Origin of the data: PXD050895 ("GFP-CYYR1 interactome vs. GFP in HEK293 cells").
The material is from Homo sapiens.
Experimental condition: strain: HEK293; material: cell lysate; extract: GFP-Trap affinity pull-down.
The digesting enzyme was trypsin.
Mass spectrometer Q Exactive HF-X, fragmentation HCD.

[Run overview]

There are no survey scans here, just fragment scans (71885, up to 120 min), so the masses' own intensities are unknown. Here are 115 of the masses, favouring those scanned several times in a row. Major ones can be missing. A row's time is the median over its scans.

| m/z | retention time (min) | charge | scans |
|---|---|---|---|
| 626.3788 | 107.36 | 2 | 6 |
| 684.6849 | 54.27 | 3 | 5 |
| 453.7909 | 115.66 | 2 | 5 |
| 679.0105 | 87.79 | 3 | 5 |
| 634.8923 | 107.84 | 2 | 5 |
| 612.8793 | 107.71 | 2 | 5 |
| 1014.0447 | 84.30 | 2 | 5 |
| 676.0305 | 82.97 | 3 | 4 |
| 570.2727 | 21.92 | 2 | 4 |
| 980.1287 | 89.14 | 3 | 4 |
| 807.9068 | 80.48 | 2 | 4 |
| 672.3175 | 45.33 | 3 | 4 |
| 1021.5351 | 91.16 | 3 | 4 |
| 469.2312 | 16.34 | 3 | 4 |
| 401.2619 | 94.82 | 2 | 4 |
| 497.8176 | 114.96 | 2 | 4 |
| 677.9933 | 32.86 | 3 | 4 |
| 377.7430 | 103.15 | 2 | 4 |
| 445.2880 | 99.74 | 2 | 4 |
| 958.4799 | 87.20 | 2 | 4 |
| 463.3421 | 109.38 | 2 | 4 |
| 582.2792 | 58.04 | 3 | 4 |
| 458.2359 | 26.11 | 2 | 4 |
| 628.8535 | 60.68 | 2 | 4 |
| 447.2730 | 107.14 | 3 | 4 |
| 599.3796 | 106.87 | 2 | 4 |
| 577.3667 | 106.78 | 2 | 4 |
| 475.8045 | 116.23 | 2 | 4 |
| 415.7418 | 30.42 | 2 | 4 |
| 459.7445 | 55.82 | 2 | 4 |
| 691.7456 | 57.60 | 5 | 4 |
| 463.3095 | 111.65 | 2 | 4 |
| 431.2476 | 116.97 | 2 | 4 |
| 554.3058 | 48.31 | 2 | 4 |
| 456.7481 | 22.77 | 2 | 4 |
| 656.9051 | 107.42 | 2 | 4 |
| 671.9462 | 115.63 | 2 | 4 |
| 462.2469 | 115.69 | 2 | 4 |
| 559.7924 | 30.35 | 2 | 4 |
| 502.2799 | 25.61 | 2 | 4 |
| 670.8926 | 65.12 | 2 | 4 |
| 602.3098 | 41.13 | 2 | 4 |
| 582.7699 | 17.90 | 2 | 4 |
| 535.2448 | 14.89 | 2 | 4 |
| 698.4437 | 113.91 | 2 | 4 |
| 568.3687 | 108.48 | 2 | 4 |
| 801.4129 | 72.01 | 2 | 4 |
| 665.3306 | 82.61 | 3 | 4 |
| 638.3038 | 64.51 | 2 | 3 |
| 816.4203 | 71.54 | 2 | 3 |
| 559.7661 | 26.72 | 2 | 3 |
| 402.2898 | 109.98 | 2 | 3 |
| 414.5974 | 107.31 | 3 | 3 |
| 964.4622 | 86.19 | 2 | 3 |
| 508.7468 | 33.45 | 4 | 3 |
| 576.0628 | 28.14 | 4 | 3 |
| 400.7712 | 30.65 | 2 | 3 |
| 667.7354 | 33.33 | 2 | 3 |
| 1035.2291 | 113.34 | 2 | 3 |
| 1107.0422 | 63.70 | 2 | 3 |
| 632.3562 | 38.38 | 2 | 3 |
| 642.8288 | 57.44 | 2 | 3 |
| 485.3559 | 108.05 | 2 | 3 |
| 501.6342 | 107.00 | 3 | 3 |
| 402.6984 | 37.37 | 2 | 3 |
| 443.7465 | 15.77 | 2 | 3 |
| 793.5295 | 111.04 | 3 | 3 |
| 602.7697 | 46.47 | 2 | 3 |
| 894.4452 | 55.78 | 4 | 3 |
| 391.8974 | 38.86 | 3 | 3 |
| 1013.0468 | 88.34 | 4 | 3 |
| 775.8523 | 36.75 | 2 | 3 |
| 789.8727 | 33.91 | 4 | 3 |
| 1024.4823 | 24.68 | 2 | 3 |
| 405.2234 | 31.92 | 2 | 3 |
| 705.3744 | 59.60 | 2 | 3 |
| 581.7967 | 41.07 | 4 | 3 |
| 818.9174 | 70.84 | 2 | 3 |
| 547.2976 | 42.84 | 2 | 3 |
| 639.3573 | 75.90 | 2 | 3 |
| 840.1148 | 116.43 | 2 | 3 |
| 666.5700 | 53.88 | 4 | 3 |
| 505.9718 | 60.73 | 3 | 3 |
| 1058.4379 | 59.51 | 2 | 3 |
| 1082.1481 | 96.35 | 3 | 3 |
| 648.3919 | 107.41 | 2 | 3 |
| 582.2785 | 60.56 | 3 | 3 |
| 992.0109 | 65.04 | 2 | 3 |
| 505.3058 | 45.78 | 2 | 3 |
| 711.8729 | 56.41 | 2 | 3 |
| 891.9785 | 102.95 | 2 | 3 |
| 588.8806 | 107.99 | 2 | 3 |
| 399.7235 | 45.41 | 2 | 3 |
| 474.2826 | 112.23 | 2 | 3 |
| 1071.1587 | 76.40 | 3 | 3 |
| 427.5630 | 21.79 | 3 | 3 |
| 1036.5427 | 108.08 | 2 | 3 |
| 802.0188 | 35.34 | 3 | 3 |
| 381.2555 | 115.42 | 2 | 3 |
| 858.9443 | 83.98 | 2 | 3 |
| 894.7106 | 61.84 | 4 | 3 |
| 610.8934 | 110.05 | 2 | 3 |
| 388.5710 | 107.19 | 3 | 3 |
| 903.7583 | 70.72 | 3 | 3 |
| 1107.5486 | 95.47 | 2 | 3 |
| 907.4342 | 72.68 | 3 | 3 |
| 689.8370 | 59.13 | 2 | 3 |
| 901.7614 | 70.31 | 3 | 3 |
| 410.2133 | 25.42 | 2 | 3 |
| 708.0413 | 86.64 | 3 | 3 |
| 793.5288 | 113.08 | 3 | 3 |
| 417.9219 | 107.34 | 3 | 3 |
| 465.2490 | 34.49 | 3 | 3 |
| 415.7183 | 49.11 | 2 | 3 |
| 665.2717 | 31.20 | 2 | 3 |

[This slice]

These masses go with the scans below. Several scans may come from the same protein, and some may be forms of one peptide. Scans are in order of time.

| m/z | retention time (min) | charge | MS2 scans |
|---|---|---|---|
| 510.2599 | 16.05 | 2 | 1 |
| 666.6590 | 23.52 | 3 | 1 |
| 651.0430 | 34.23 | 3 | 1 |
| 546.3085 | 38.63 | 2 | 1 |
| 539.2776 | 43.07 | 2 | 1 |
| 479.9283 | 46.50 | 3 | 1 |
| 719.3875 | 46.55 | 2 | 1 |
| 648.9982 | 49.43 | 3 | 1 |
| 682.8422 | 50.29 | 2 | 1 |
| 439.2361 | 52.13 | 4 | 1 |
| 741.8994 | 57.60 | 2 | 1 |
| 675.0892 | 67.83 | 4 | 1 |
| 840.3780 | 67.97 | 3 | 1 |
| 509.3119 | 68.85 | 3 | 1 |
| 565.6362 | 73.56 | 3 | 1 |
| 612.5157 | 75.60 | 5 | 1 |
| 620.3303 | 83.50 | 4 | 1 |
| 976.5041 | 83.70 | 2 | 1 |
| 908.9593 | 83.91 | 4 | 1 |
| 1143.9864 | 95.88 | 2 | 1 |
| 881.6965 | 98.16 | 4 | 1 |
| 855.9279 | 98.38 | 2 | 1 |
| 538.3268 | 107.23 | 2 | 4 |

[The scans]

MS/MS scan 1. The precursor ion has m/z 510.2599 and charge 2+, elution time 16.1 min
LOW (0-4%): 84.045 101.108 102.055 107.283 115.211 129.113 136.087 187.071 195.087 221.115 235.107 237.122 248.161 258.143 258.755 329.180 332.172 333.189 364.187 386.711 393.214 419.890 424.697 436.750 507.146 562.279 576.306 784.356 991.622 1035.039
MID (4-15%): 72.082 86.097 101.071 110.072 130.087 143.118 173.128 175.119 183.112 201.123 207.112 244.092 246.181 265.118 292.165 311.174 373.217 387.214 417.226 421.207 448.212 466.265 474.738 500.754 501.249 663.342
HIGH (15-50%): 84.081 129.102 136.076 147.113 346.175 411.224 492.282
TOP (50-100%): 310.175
Annotated peaks: imm K-NH3 84.081 | imm L/I 86.097 | imm K 101.108 | imm R 129.113 | y1 175.119 | b2 187.071 | b3 244.092 | y6++ 332.172 | y3 333.189 | y8++ 417.226 | y4 448.212 | y9++ 474.738 | p-H2O++ 501.249 | y5 576.306 | y6 663.342
Candidates:
1) ADGLSKDASR	strong, 90%
Protein: Helicase-like transcription factor (HLTF, Q14527)

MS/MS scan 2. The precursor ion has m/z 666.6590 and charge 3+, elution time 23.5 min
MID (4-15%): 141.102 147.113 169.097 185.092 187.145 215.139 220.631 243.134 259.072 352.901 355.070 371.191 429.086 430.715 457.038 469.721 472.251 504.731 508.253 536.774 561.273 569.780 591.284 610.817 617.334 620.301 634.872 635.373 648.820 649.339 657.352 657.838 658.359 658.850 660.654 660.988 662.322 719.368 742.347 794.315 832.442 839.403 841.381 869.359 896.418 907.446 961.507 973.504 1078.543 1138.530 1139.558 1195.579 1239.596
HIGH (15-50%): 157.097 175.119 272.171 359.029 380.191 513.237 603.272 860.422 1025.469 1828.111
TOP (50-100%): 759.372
Annotated peaks: internal PA-CO 141.102 | a2 157.097 | internal PA 169.097 | y1 175.119 | b2 185.092 | internal LT-CO 187.145 | internal LT 215.139 | internal EL 243.134 | y7++ 380.191 | y8++ 430.715 | b10++ 513.237 | b11++ 569.780 | y5 591.284 | b12++ 620.301 | p-H2O+++ 660.654 | p-NH3+++ 660.988 | y6 662.322 | y7-NH3 742.347 | y7 759.372 | b8 839.403 | y8 860.422 | b9 896.418 | y17++ 907.446 | y9 973.504 | b10 1025.469 | b12 1239.596
Candidates:
1) SPPREGSQGELTPANSQSR	very strong, 99%
Protein: COP9 signalosome complex subunit 1 (GPS1, Q13098)

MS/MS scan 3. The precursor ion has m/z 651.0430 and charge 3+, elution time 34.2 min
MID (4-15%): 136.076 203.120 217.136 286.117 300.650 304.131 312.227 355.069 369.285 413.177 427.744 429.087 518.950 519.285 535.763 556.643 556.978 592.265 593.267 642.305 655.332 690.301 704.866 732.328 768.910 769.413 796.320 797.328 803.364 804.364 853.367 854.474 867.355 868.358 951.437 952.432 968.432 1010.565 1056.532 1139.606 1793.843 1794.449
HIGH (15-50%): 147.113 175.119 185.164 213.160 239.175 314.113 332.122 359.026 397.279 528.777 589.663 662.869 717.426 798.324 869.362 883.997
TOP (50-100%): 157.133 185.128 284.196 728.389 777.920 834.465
Annotated peaks: y1 147.113 | a2 157.133 | b2 185.128 | internal LV-CO 185.164 | internal LV 213.160 | b3 284.196 | internal VIV 312.227 | a4 369.285 | b4 397.279 | y8++ 427.744 | y16+++ 556.643 | y16+++ 13C 556.978 | y13++ 662.869 | y7 717.426 | y14++ 728.389 | y15-H2O++ 768.910 | y15-NH3++ 769.413 | y15++ 777.920 | y16++ 834.465 | y8 854.474 | y17++ 883.997 | y10 1010.565 | y11 1139.606
Candidates:
1) ALVIVMGKEGVHGGTLNKK	very strong, 99%
Protein: Isoform IIb of Profilin-2 (PFN2, P35080-2)

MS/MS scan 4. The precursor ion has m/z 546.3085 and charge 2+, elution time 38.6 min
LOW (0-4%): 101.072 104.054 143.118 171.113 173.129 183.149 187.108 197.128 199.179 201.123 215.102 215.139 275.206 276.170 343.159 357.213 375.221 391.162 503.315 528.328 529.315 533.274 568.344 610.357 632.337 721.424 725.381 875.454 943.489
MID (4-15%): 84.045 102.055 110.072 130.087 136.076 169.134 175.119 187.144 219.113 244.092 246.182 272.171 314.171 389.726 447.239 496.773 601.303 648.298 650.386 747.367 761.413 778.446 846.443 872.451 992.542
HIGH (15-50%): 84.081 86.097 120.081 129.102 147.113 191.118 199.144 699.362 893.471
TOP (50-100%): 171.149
Annotated peaks: imm Q-NH3 84.045 | imm K-NH3 84.081 | imm L/I 86.097 | imm Q 101.072 | imm F 120.081 | y1-H2O 129.102 | y1-NH3 130.087 | y1 147.113 | y2 246.182 | internal DQV 343.159 | b3 357.213 | b6 699.362 | b7 846.443
Candidates:
1) KDIDQVFVK	strong, 90%
Protein: DNA-binding protein SMUBP-2 (IGHMBP2, P38935)

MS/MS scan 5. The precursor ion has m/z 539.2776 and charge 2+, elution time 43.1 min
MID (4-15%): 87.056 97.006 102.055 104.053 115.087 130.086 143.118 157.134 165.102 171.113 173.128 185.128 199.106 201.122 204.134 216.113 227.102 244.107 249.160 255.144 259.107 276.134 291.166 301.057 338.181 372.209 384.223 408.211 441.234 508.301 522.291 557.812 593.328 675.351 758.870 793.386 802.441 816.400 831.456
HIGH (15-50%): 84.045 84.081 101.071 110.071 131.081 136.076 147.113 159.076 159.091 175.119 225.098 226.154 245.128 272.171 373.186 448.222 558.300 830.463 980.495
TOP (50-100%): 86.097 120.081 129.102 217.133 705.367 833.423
Annotated peaks: imm Q-NH3 84.045 | imm Q 101.071 | imm F 120.081 | y1 175.119 | a2 217.133 | b2 245.128 | y2-NH3 255.144 | y2 272.171 | b3 373.186 | y7-H2O++ 408.211 | y5 558.300 | y6 705.367 | y7-NH3 816.400 | y7 833.423 | y8 980.495
Candidates:
1) PFQFGTQPR	very strong, 99%
Protein: Protein FAM229B (FAM229B, Q4G0N7)

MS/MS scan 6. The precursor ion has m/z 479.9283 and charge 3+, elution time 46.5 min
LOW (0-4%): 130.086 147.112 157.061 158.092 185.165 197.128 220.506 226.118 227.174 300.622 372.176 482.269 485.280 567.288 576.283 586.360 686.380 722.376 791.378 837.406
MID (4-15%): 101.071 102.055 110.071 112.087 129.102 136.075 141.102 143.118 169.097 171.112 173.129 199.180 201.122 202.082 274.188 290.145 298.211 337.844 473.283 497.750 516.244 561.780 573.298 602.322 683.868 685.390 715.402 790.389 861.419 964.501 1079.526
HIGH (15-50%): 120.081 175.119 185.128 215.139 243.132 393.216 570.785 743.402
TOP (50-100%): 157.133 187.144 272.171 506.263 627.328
Annotated peaks: imm E 102.055 | imm R-NH3 112.087 | a2 157.133 | y1-NH3 158.092 | y1 175.119 | b2 185.128 | internal LL-CO 199.180 | internal LE-CO 215.139 | internal LL 227.174 | internal LE 243.132 | y2 290.145 | b3 298.211 | y6++ 393.216 | y8-NH3++ 497.750 | y8++ 506.263 | y4 516.244 | y9-H2O++ 561.780 | y9++ 570.785 | y10++ 627.328 | y11++ 683.868
Candidates:
1) ALLEPELRPEDR	very strong, 99%
Protein: EEF1A lysine methyltransferase 4 (EEF1AKMT4, P0DPD7) (or a close relative)

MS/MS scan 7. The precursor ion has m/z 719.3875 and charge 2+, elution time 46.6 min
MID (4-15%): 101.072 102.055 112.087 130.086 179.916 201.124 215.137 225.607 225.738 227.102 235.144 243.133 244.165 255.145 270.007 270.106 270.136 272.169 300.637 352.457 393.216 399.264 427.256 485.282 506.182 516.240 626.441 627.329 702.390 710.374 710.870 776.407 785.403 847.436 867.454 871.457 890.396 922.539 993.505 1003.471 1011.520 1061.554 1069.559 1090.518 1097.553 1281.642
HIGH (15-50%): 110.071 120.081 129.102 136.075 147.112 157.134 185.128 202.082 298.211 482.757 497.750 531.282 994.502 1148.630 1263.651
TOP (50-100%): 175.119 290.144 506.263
The same neutral mass as scan 6, at another charge and at about the same time. Recurring here: that scan's b2, b3, y1, y2, y4, y6++, y8++ and y10++.
Annotated peaks: imm E 102.055 | imm R-NH3 112.087 | a2 157.134 | y1 175.119 | b2 185.128 | internal LE-CO 215.137 | internal EP 227.102 | internal LE 243.133 | y2 290.144 | b3 298.211 | y6++ 393.216 | b4 427.256 | y8-NH3++ 497.750 | y8++ 506.263 | y4 516.240 | y10++ 627.329 | p-H2O++ 710.374 | p-NH3++ 710.870 | b8 922.539 | y8-H2O 993.505 | y8-NH3 994.502 | y8 1011.520 | b10 1148.630 | b11 1263.651
Candidates:
1) ALLEPELRPEDR	very strong, 99%
Protein: EEF1A lysine methyltransferase 4 (EEF1AKMT4, P0DPD7) (or a close relative)

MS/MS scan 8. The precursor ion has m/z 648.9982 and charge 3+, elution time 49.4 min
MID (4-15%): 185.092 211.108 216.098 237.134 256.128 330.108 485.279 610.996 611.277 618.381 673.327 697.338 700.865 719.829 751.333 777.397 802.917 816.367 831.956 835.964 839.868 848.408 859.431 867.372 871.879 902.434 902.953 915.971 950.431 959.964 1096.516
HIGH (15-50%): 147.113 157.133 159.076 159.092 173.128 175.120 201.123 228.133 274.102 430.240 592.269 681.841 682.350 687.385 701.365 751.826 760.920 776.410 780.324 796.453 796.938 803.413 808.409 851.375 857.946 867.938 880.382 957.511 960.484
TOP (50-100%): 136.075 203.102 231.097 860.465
Annotated peaks: imm W 159.092 | y1 175.120 | a2 203.102 | b2 231.097 | y10++ 700.865 | y10++ 13C 701.365 | y12++ 808.409 | y13++ 857.946 | y6 860.465 | y7 957.511
Candidates:
1) TEVSQWEKPKEWLER	strong, 90%
Protein: WW domain-containing adapter protein with coiled-coil (WAC, Q9BTA9)

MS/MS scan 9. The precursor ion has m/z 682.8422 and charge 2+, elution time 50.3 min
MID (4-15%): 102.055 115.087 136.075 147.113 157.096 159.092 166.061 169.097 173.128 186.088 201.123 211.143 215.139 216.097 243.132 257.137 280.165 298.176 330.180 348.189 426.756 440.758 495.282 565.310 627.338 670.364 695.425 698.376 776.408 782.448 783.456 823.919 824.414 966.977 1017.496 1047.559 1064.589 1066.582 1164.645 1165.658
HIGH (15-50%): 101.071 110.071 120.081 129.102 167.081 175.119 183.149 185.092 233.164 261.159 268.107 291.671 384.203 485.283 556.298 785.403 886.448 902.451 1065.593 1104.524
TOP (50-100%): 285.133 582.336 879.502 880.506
Annotated peaks: imm H 110.071 | imm F 120.081 | y1 175.119 | a2 233.164 | b2 261.159 | b3-H2O 330.180 | b3 348.189 | y7-H2O++ 384.203 | y4 556.298 | y5 627.338 | y6 698.376 | y7 785.403 | y8 886.448 | y9 1017.496 | y10 1104.524
Candidates:
1) FISMTSAAPHFR	very strong, 99%
Protein: EEF1A lysine methyltransferase 4 (EEF1AKMT4, P0DPD7)

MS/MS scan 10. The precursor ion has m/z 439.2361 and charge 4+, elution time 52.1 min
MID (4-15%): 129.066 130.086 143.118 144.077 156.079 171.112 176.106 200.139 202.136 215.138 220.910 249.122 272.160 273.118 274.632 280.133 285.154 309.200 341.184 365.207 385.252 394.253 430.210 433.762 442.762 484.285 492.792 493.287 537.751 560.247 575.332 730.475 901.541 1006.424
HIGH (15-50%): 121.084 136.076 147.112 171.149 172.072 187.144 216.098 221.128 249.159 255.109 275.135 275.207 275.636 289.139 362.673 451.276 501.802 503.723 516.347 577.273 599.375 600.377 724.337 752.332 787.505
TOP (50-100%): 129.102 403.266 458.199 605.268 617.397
Annotated peaks: internal GA 129.066 | y1-H2O 129.102 | y1-NH3 130.086 | internal GL-CO 143.118 | internal NG-CO 144.077 | y1 147.112 | internal GL 171.112 | internal NG 172.072 | internal LT-CO 187.144 | internal AK 200.139 | y4++ 202.136 | internal LT 215.138 | internal TN 216.098 | internal FT-CO 221.128 | internal FT 249.122 | b2-NH3 255.109 | internal GLT 272.160 | internal TNG 273.118 | y2 275.207 | internal NGL 285.154 | y6++ 309.200 | y8-H2O++ 385.252 | y8++ 394.253 | y4 403.266 | y9-NH3++ 442.762 | y9++ 451.276 | b4 458.199 | y10-H2O++ 492.792 | y10-NH3++ 493.287 | y10++ 501.802 | b9-H2O++ 503.723 | y5 516.347 | y11++ 575.332 | a5 577.273 | y6-NH3 600.377 | b5 605.268 | y6 617.397 | a6 724.337 | y7 730.475 | b6 752.332 | y8 787.505 | y9 901.541 | b9-H2O 1006.424
Candidates:
1) DREGFFTNGLTLGAKK	very strong, 99%
Protein: Isoform IIb of Profilin-2 (PFN2, P35080-2) (or a close relative)

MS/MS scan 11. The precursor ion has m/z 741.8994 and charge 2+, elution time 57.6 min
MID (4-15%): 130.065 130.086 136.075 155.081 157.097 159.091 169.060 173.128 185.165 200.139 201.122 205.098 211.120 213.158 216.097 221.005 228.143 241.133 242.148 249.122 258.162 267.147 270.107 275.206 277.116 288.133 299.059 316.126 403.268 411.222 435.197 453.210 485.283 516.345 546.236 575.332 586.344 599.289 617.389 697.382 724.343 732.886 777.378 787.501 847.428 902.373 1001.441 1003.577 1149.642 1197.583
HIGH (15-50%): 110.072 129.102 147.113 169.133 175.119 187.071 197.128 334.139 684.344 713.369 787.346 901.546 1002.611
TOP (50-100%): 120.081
Compared with scan 10, the neutral mass is about 271.13 Da lighter. Recurring here: that scan's y1, y2, y4, y5, y6, y8, y9 and y11++. Moved by the same mass: scan 10's b4 to 187.071 (b2 here), b5 to 334.139 (b3 here).
Annotated peaks: imm F 120.081 | y1-H2O 129.102 | y1-NH3 130.086 | y1 147.113 | b2-H2O 169.060 | b2 187.071 | internal LGA 242.148 | y2 275.206 | b3-H2O 316.126 | b3 334.139 | y4 403.268 | internal GFFT 453.210 | y5 516.345 | y11++ 575.332 | y6 617.389 | p-H2O++ 732.886 | y8 787.501 | y9 901.546 | y11 1149.642
Candidates:
1) EGFFTNGLTLGAKK	very strong, 99%
Protein: Isoform IIb of Profilin-2 (PFN2, P35080-2) (or a close relative)

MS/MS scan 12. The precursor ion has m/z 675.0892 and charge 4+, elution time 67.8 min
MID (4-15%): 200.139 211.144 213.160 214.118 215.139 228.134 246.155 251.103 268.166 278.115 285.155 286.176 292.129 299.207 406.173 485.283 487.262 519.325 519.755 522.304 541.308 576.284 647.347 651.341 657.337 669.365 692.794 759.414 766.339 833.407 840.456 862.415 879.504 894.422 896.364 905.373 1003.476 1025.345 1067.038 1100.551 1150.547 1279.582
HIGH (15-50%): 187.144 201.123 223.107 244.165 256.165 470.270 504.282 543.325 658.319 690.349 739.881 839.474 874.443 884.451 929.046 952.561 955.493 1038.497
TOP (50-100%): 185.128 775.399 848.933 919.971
Annotated peaks: b2 201.123 | y2 244.165 | y6 543.325 | y8 759.414 | y9 874.443 | y10 1003.476 | y19++ 1067.038 | y11 1150.547 | y12 1279.582
Candidates:
1) ISYSNPVRQPLYEFEDCLGGGKPK	strong, 90%
Protein: Ubiquitin-like modifier-activating enzyme ATG7 (ATG7, O95352)
Probable co-eluting peptide: LAAAFAVSRLEQDEYALR (3+, m/z 675.02): b2 185.128 | b3 256.165 | y4 522.304 | y5 651.341 | y7 894.422

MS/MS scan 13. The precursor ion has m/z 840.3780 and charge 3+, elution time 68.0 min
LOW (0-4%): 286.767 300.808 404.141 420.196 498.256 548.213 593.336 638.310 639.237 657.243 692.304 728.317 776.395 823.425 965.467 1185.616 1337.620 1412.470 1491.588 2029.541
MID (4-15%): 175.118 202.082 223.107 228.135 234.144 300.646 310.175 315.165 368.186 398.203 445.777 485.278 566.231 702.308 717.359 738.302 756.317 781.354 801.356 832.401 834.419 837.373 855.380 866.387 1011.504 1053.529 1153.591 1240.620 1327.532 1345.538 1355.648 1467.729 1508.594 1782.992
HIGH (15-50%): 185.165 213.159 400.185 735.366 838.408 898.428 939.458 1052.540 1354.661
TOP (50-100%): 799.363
Annotated peaks: internal GGS 202.082 | a2 223.107 | y2 234.144 | y7-CH4SO++ 368.186 | y7++ 400.185 | y4 498.256 | y6-CH4SO 638.310 | b6-H2O 639.237 | b6 657.243 | y6 702.308 | a7 728.317 | y7-CH4SO 735.366 | b7-H2O 738.302 | b7 756.317 | y7-H2O 781.354 | y7 799.363 | b8-H2O 837.373 | b8 855.380 | y8 898.428 | y9 1011.504 | b14-H2O 1327.532 | b14 1345.538 | b15 1508.594
Candidates:
1) SYGGYEVVGGSSDSYLVPGM[Oxidation]TYSK	strong, 90%
Protein: Corneodesmosin (CDSN, Q15517), a common contaminant

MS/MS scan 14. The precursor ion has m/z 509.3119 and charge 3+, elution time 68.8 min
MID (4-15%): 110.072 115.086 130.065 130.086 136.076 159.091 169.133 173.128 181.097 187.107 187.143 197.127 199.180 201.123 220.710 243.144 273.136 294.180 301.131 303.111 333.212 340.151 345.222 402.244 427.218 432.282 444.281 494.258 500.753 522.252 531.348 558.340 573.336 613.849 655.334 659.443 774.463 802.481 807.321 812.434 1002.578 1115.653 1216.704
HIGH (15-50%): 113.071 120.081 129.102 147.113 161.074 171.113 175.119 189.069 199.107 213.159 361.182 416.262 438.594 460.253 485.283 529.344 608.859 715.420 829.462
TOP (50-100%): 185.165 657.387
Annotated peaks: y1-H2O 129.102 | y1-NH3 130.086 | y1 147.113 | a2 185.165 | b2 213.159 | y3 333.212 | internal PTLD 427.218 | y4 432.282 | y12+++ 438.594 | y8++ 444.281 | y5 531.348 | y10++ 558.340 | y11++ 608.859 | y12++ 657.387 | y6 659.443 | y7 774.463 | y9 1002.578 | y10 1115.653 | y11 1216.704
Candidates:
1) LVPTLDLDKVVSVK	very strong, 99%
Protein: Ubiquitin-like modifier-activating enzyme ATG7 (ATG7, O95352)

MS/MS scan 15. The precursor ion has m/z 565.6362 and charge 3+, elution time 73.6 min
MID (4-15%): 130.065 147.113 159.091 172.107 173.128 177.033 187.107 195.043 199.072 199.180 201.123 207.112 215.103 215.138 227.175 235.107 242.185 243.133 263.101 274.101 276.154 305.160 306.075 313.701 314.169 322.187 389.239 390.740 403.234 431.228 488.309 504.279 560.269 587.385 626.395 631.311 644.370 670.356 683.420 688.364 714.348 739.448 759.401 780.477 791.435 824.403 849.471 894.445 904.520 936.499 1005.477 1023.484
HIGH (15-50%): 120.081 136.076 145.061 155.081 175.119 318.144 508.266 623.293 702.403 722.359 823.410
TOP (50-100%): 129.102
Annotated peaks: imm F 120.081 | y1-H2O 129.102 | y1 147.113 | b2 242.185 | y2 276.154 | internal DVV 314.169 | y3 389.239 | y4 488.309 | b4 504.279 | b6-H2O 670.356 | b6 688.364 | y6 702.403 | b7 759.401 | y7 849.471 | y8 936.499
Candidates:
1) KLDFPSASFDVVLEK	very strong, 99%
Protein: EEF1A lysine methyltransferase 4 (EEF1AKMT4, P0DPD7) (or a close relative)

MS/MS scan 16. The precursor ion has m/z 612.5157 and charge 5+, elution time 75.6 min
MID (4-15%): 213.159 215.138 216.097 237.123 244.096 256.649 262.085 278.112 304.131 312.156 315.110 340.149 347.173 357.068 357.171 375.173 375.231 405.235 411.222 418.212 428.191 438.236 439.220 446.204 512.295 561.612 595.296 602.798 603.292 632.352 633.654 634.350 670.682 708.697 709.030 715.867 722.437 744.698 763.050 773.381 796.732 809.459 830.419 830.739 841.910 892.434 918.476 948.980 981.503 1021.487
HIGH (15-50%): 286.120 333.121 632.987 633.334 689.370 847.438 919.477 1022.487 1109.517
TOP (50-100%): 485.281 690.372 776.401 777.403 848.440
Annotated peaks: a2 216.097 | b2 244.096 | y4++ 256.649 | b3-NH3 340.149 | b3 357.171 | y3 375.231 | y7++ 405.235 | b4-H2O 438.236 | b4-NH3 439.220 | y4 512.295 | y15+++ 561.612 | y16+++ 595.296 | y17+++ 632.987 | y12++ 634.350 | y18+++ 670.682 | y19+++ 709.030 | y13++ 715.867 | y6 722.437 | y14++ 773.381 | y7 809.459 | y22+++ 830.739 | y15++ 841.910 | y16++ 892.434 | y17++ 948.980 | y9 981.503
Candidates:
1) QDIVLTTYN[Deamidated]ILTHDYGTKGDSPLHSIR	moderate, 65%
2) QDIVLTTYNILTHDYGTKGDSPLHSIR at M+1	very weak, 15%
3) Q[Deamidated]DIVLTTYNILTHDYGTKGDSPLHSIR	very weak, 15%
Protein: Helicase-like transcription factor (HLTF, Q14527)

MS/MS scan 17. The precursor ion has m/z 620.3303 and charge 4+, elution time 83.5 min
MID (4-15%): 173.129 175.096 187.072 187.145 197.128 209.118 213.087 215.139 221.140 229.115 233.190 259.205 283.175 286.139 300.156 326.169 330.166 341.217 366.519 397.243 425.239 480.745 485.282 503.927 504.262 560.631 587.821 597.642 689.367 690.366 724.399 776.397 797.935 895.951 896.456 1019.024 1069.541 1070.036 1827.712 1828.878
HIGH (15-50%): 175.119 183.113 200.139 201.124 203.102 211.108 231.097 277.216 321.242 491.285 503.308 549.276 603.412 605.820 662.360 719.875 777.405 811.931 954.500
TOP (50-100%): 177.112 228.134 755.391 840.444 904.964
Annotated peaks: y1 175.119 | internal EG 187.072 | internal LT-CO 187.145 | internal LT-H2O 197.128 | a2 200.139 | internal TE-CO 203.102 | b2-NH3 211.108 | internal TE-H2O 213.087 | internal LT 215.139 | b2 228.134 | internal TE 231.097 | internal VEG 286.139 | internal EGL 300.156 | internal TEV 330.166 | b3 341.217 | y9+++ 366.519 | b4-NH3 425.239 | y8++ 480.745 | y13+++ 503.927 | y13+++ 13C 504.262 | y9++ 549.276 | y15+++ 560.631 | y10++ 605.820 | y11++ 662.360 | y12++ 719.875 | y13++ 755.391 | y14++ 811.931 | y15++ 840.444 | y16-H2O++ 895.951 | y16-NH3++ 896.456 | y16++ 904.964 | y17++ 954.500 | y18++ 1019.024 | y19++ 1069.541 | y19++ 13C 1070.036
Candidates:
1) LNLTEVEGLADLIHAETEAQRR	very strong, 99%
Protein: 5-taurinomethyluridine-[tRNA] synthase subunit GTPB3, mitochondrial (GTPBP3, Q969Y2)

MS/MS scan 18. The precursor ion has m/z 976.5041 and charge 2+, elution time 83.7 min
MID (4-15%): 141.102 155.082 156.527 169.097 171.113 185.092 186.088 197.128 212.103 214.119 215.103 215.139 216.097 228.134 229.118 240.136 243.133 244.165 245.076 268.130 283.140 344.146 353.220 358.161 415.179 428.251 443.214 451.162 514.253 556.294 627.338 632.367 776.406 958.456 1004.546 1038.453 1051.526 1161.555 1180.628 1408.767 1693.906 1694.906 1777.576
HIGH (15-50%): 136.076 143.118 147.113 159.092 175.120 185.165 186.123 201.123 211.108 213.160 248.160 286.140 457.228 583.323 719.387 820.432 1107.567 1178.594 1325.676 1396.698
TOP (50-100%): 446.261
Annotated peaks: internal VA-CO 143.118 | y1 147.113 | internal VA 171.113 | a2 185.165 | internal VP 197.128 | b2 213.160 | internal DV 215.103 | internal LT 215.139 | internal IE 243.133 | internal ED 245.076 | y2 248.160 | internal DVA 286.140 | internal EDV 344.146 | internal IED 358.161 | internal EDVA 415.179 | y4-H2O 428.251 | y4 446.261 | b4 457.228 | b5 556.294 | b6 627.338 | y6 632.367 | y7 719.387 | y8 820.432 | y10 1004.546 | y11 1107.567 | y12 1178.594 | y13 1325.676 | y14 1396.698
Candidates:
1) VIEDVAFACALTSSVPTTK	very strong, 99%
Protein: Helicase-like transcription factor (HLTF, Q14527)

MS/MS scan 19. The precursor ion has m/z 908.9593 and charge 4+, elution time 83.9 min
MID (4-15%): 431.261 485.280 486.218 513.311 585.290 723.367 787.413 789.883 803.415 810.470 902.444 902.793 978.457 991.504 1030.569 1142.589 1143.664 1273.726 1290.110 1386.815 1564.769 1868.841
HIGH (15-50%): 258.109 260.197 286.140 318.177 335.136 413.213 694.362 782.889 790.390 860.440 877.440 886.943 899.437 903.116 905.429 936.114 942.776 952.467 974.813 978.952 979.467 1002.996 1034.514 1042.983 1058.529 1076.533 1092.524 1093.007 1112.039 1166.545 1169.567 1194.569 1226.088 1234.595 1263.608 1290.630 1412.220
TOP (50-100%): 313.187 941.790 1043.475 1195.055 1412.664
Annotated peaks: internal EGV 286.140 | b3 313.187 | b8 810.470 | y14++ 886.943 | y24+++ 941.790 | y15++ 952.467 | y25+++ 974.813 | y16++ 1002.996 | y17++ 1076.533 | y18++ 1112.039 | y20++ 1226.088 | y22++ 1290.110
Candidates:
1) LAQIEGVVPFGANNAFTMPLHMTFWGKEENRK	strong, 90%
Protein: Helicase-like transcription factor (HLTF, Q14527)

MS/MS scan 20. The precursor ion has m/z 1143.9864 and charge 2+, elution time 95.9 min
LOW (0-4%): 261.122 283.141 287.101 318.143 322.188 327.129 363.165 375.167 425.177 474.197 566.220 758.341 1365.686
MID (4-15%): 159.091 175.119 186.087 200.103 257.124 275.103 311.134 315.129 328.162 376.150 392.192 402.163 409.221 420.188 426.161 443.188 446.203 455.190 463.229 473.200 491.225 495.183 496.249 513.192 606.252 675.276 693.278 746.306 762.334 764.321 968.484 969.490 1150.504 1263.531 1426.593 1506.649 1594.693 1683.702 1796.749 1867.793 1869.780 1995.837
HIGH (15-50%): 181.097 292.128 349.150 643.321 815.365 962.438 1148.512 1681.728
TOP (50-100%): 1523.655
Annotated peaks: imm W 159.091 | y1 175.119 | internal QG 186.087 | internal GAA 200.103 | internal QGA 257.124 | internal PY 261.122 | b2-NH3 275.103 | b2 292.128 | internal GAAD 315.129 | y2 322.188 | internal QGAA 328.162 | b3 349.150 | internal PYD 376.150 | y3-NH3 392.192 | y3 409.221 | b4 420.188 | a5 463.229 | b5-NH3 474.197 | b5 491.225 | y4 496.249 | b6 606.252 | y5 643.321 | b7-H2O 675.276 | b7 693.278 | b8-H2O 746.306 | y6 758.341 | y12++ 762.334 | b8 764.321 | y7 815.365 | y8 962.438 | y9 1148.512 | y10 1263.531 | y11 1426.593 | y12-NH3 1506.649 | y12 1523.655 | y13 1594.693 | y14 1681.728 | y15 1796.749 | y16 1867.793 | y18 1995.837
Candidates:
1) YQGAADSAPYDWFGDFSSFR	very strong, 99%
Protein: EEF1A lysine methyltransferase 4 (EEF1AKMT4, P0DPD7) (or a close relative)

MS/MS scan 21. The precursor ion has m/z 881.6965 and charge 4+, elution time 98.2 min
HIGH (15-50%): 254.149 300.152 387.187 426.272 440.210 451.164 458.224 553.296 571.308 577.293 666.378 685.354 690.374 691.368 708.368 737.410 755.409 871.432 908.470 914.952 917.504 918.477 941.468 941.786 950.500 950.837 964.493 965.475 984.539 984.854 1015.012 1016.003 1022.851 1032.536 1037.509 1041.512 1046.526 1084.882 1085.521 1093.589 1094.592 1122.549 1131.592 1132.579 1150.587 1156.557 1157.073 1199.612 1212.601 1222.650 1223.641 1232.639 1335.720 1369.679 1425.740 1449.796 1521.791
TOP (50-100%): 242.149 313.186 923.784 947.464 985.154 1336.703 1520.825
Annotated peaks: internal LAG 242.149 | b3-H2O 254.149 | internal LDA 300.152 | b4 387.187 | b5-H2O 440.210 | b5 458.224 | b6-H2O 553.296 | b6 571.308 | y5 577.293 | b7-H2O 666.378 | y12++ 685.354 | y6 690.374 | b8-H2O 737.410 | y16++ 871.432 | y17++ 914.952 | y8 917.504 | y25+++ 923.784 | y26+++ 947.464 | y18++ 964.493 | y27+++ 985.154 | y19++ 1015.012 | y28+++ 1022.851 | y9 1032.536 | y29+++ 1046.526 | y30+++ 1084.882 | y31+++ 1122.549 | y10 1131.592 | y21++ 1156.557 | b12 1212.601 | y11 1232.639
Candidates:
1) GTLDALLAGERDPWTVSSEGVHTVDQVLSEVSR	very strong, 99%
Protein: EEF1A lysine methyltransferase 4 (EEF1AKMT4, P0DPD7)

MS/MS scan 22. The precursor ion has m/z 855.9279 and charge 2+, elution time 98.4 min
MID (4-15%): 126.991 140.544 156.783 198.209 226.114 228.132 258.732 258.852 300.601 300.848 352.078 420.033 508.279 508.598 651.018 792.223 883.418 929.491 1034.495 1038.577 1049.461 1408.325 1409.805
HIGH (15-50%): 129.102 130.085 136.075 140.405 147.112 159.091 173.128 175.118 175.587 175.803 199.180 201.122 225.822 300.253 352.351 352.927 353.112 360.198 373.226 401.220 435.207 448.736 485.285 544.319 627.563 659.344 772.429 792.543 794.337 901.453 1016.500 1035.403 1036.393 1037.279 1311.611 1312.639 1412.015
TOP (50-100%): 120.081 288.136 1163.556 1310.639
Annotated peaks: imm F 120.081 | y1 175.118 | internal IGG 228.132 | b3 288.136 | y4 360.198 | a4 373.226 | b4 401.220 | y6 544.319 | y7 659.344 | y8 772.429 | y10 1016.500 | b9-H2O 1034.495 | y11 1163.556 | y12 1310.639
Candidates:
1) ACLIFFDEIDAIGGAR	very strong, 99%
Protein: 26S proteasome regulatory subunit 7 (PSMC2, P35998)

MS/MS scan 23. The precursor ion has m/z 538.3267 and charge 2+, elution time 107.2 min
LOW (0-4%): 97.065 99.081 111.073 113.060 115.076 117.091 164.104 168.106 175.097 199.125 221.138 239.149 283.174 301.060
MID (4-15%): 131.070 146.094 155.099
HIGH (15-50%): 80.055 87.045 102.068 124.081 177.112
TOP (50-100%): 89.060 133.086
Annotated peaks: no assignments
Candidates: none found

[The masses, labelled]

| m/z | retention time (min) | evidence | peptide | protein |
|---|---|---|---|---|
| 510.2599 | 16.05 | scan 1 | ADGLSKDASR | HLTF |
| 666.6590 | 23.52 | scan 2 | SPPREGSQGELTPANSQSR | GPS1 |
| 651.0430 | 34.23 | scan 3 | ALVIVMGKEGVHGGTLNKK | PFN2 |
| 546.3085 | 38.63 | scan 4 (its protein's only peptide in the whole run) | KDIDQVFVK | IGHMBP2 (rests on one peptide) |
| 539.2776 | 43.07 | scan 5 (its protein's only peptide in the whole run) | PFQFGTQPR | FAM229B (rests on one peptide) |
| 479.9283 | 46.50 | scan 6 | ALLEPELRPEDR | EEF1AKMT4 (or a close relative) |
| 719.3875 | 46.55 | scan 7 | ALLEPELRPEDR | EEF1AKMT4 (or a close relative) |
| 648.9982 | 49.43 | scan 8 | TEVSQWEKPKEWLER | WAC |
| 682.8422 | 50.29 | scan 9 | FISMTSAAPHFR | EEF1AKMT4 |
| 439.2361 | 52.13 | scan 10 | DREGFFTNGLTLGAKK | PFN2 (or a close relative) |
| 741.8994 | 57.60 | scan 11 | EGFFTNGLTLGAKK | PFN2 (or a close relative) |
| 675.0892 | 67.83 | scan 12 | ISYSNPVRQPLYEFEDCLGGGKPK | ATG7 |
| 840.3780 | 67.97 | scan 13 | SYGGYEVVGGSSDSYLVPGM[Oxidation]TYSK | CDSN, a contaminant |
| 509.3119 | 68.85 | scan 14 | LVPTLDLDKVVSVK | ATG7 |
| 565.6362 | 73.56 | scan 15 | KLDFPSASFDVVLEK | EEF1AKMT4 (or a close relative) |
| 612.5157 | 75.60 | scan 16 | QDIVLTTYN[Deamidated]ILTHDYGTKGDSPLHSIR (modification uncertain) | HLTF |
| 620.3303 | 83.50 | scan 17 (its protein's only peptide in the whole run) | LNLTEVEGLADLIHAETEAQRR | GTPBP3 (rests on one peptide) |
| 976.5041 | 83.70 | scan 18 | VIEDVAFACALTSSVPTTK | HLTF |
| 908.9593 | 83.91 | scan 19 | LAQIEGVVPFGANNAFTMPLHMTFWGKEENRK | HLTF |
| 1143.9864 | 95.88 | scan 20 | YQGAADSAPYDWFGDFSSFR | EEF1AKMT4 (or a close relative) |
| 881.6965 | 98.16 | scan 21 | GTLDALLAGERDPWTVSSEGVHTVDQVLSEVSR | EEF1AKMT4 |
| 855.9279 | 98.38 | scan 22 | ACLIFFDEIDAIGGAR | PSMC2 |
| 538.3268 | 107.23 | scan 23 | unknown | - |

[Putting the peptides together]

- Scans 1, 16, 18 and 19: 4 peptides of Helicase-like transcription factor (HLTF, Q14527). These scans cover residues 127-158, 350-359, 434-452 and 524-550 of its 1009 residues.
- Scans 3, 10 and 11: 3 peptides of Isoform IIb of Profilin-2 (PFN2, P35080-2). These scans cover residues 55-70 and 109-127 of its 140 residues. 2 of the peptides could also come from a close relative.
- Scans 6, 7, 9, 15, 20 and 21: 5 peptides of EEF1A lysine methyltransferase 4 (EEF1AKMT4, P0DPD7). These scans cover residues 30-61, 116-163 and 171-182 of its 255 residues. 3 of the peptides could also come from a close relative.
- Scans 12 and 14: 2 peptides of Ubiquitin-like modifier-activating enzyme ATG7 (ATG7, O95352). These scans cover residues 344-357 and 390-413 of its 703 residues.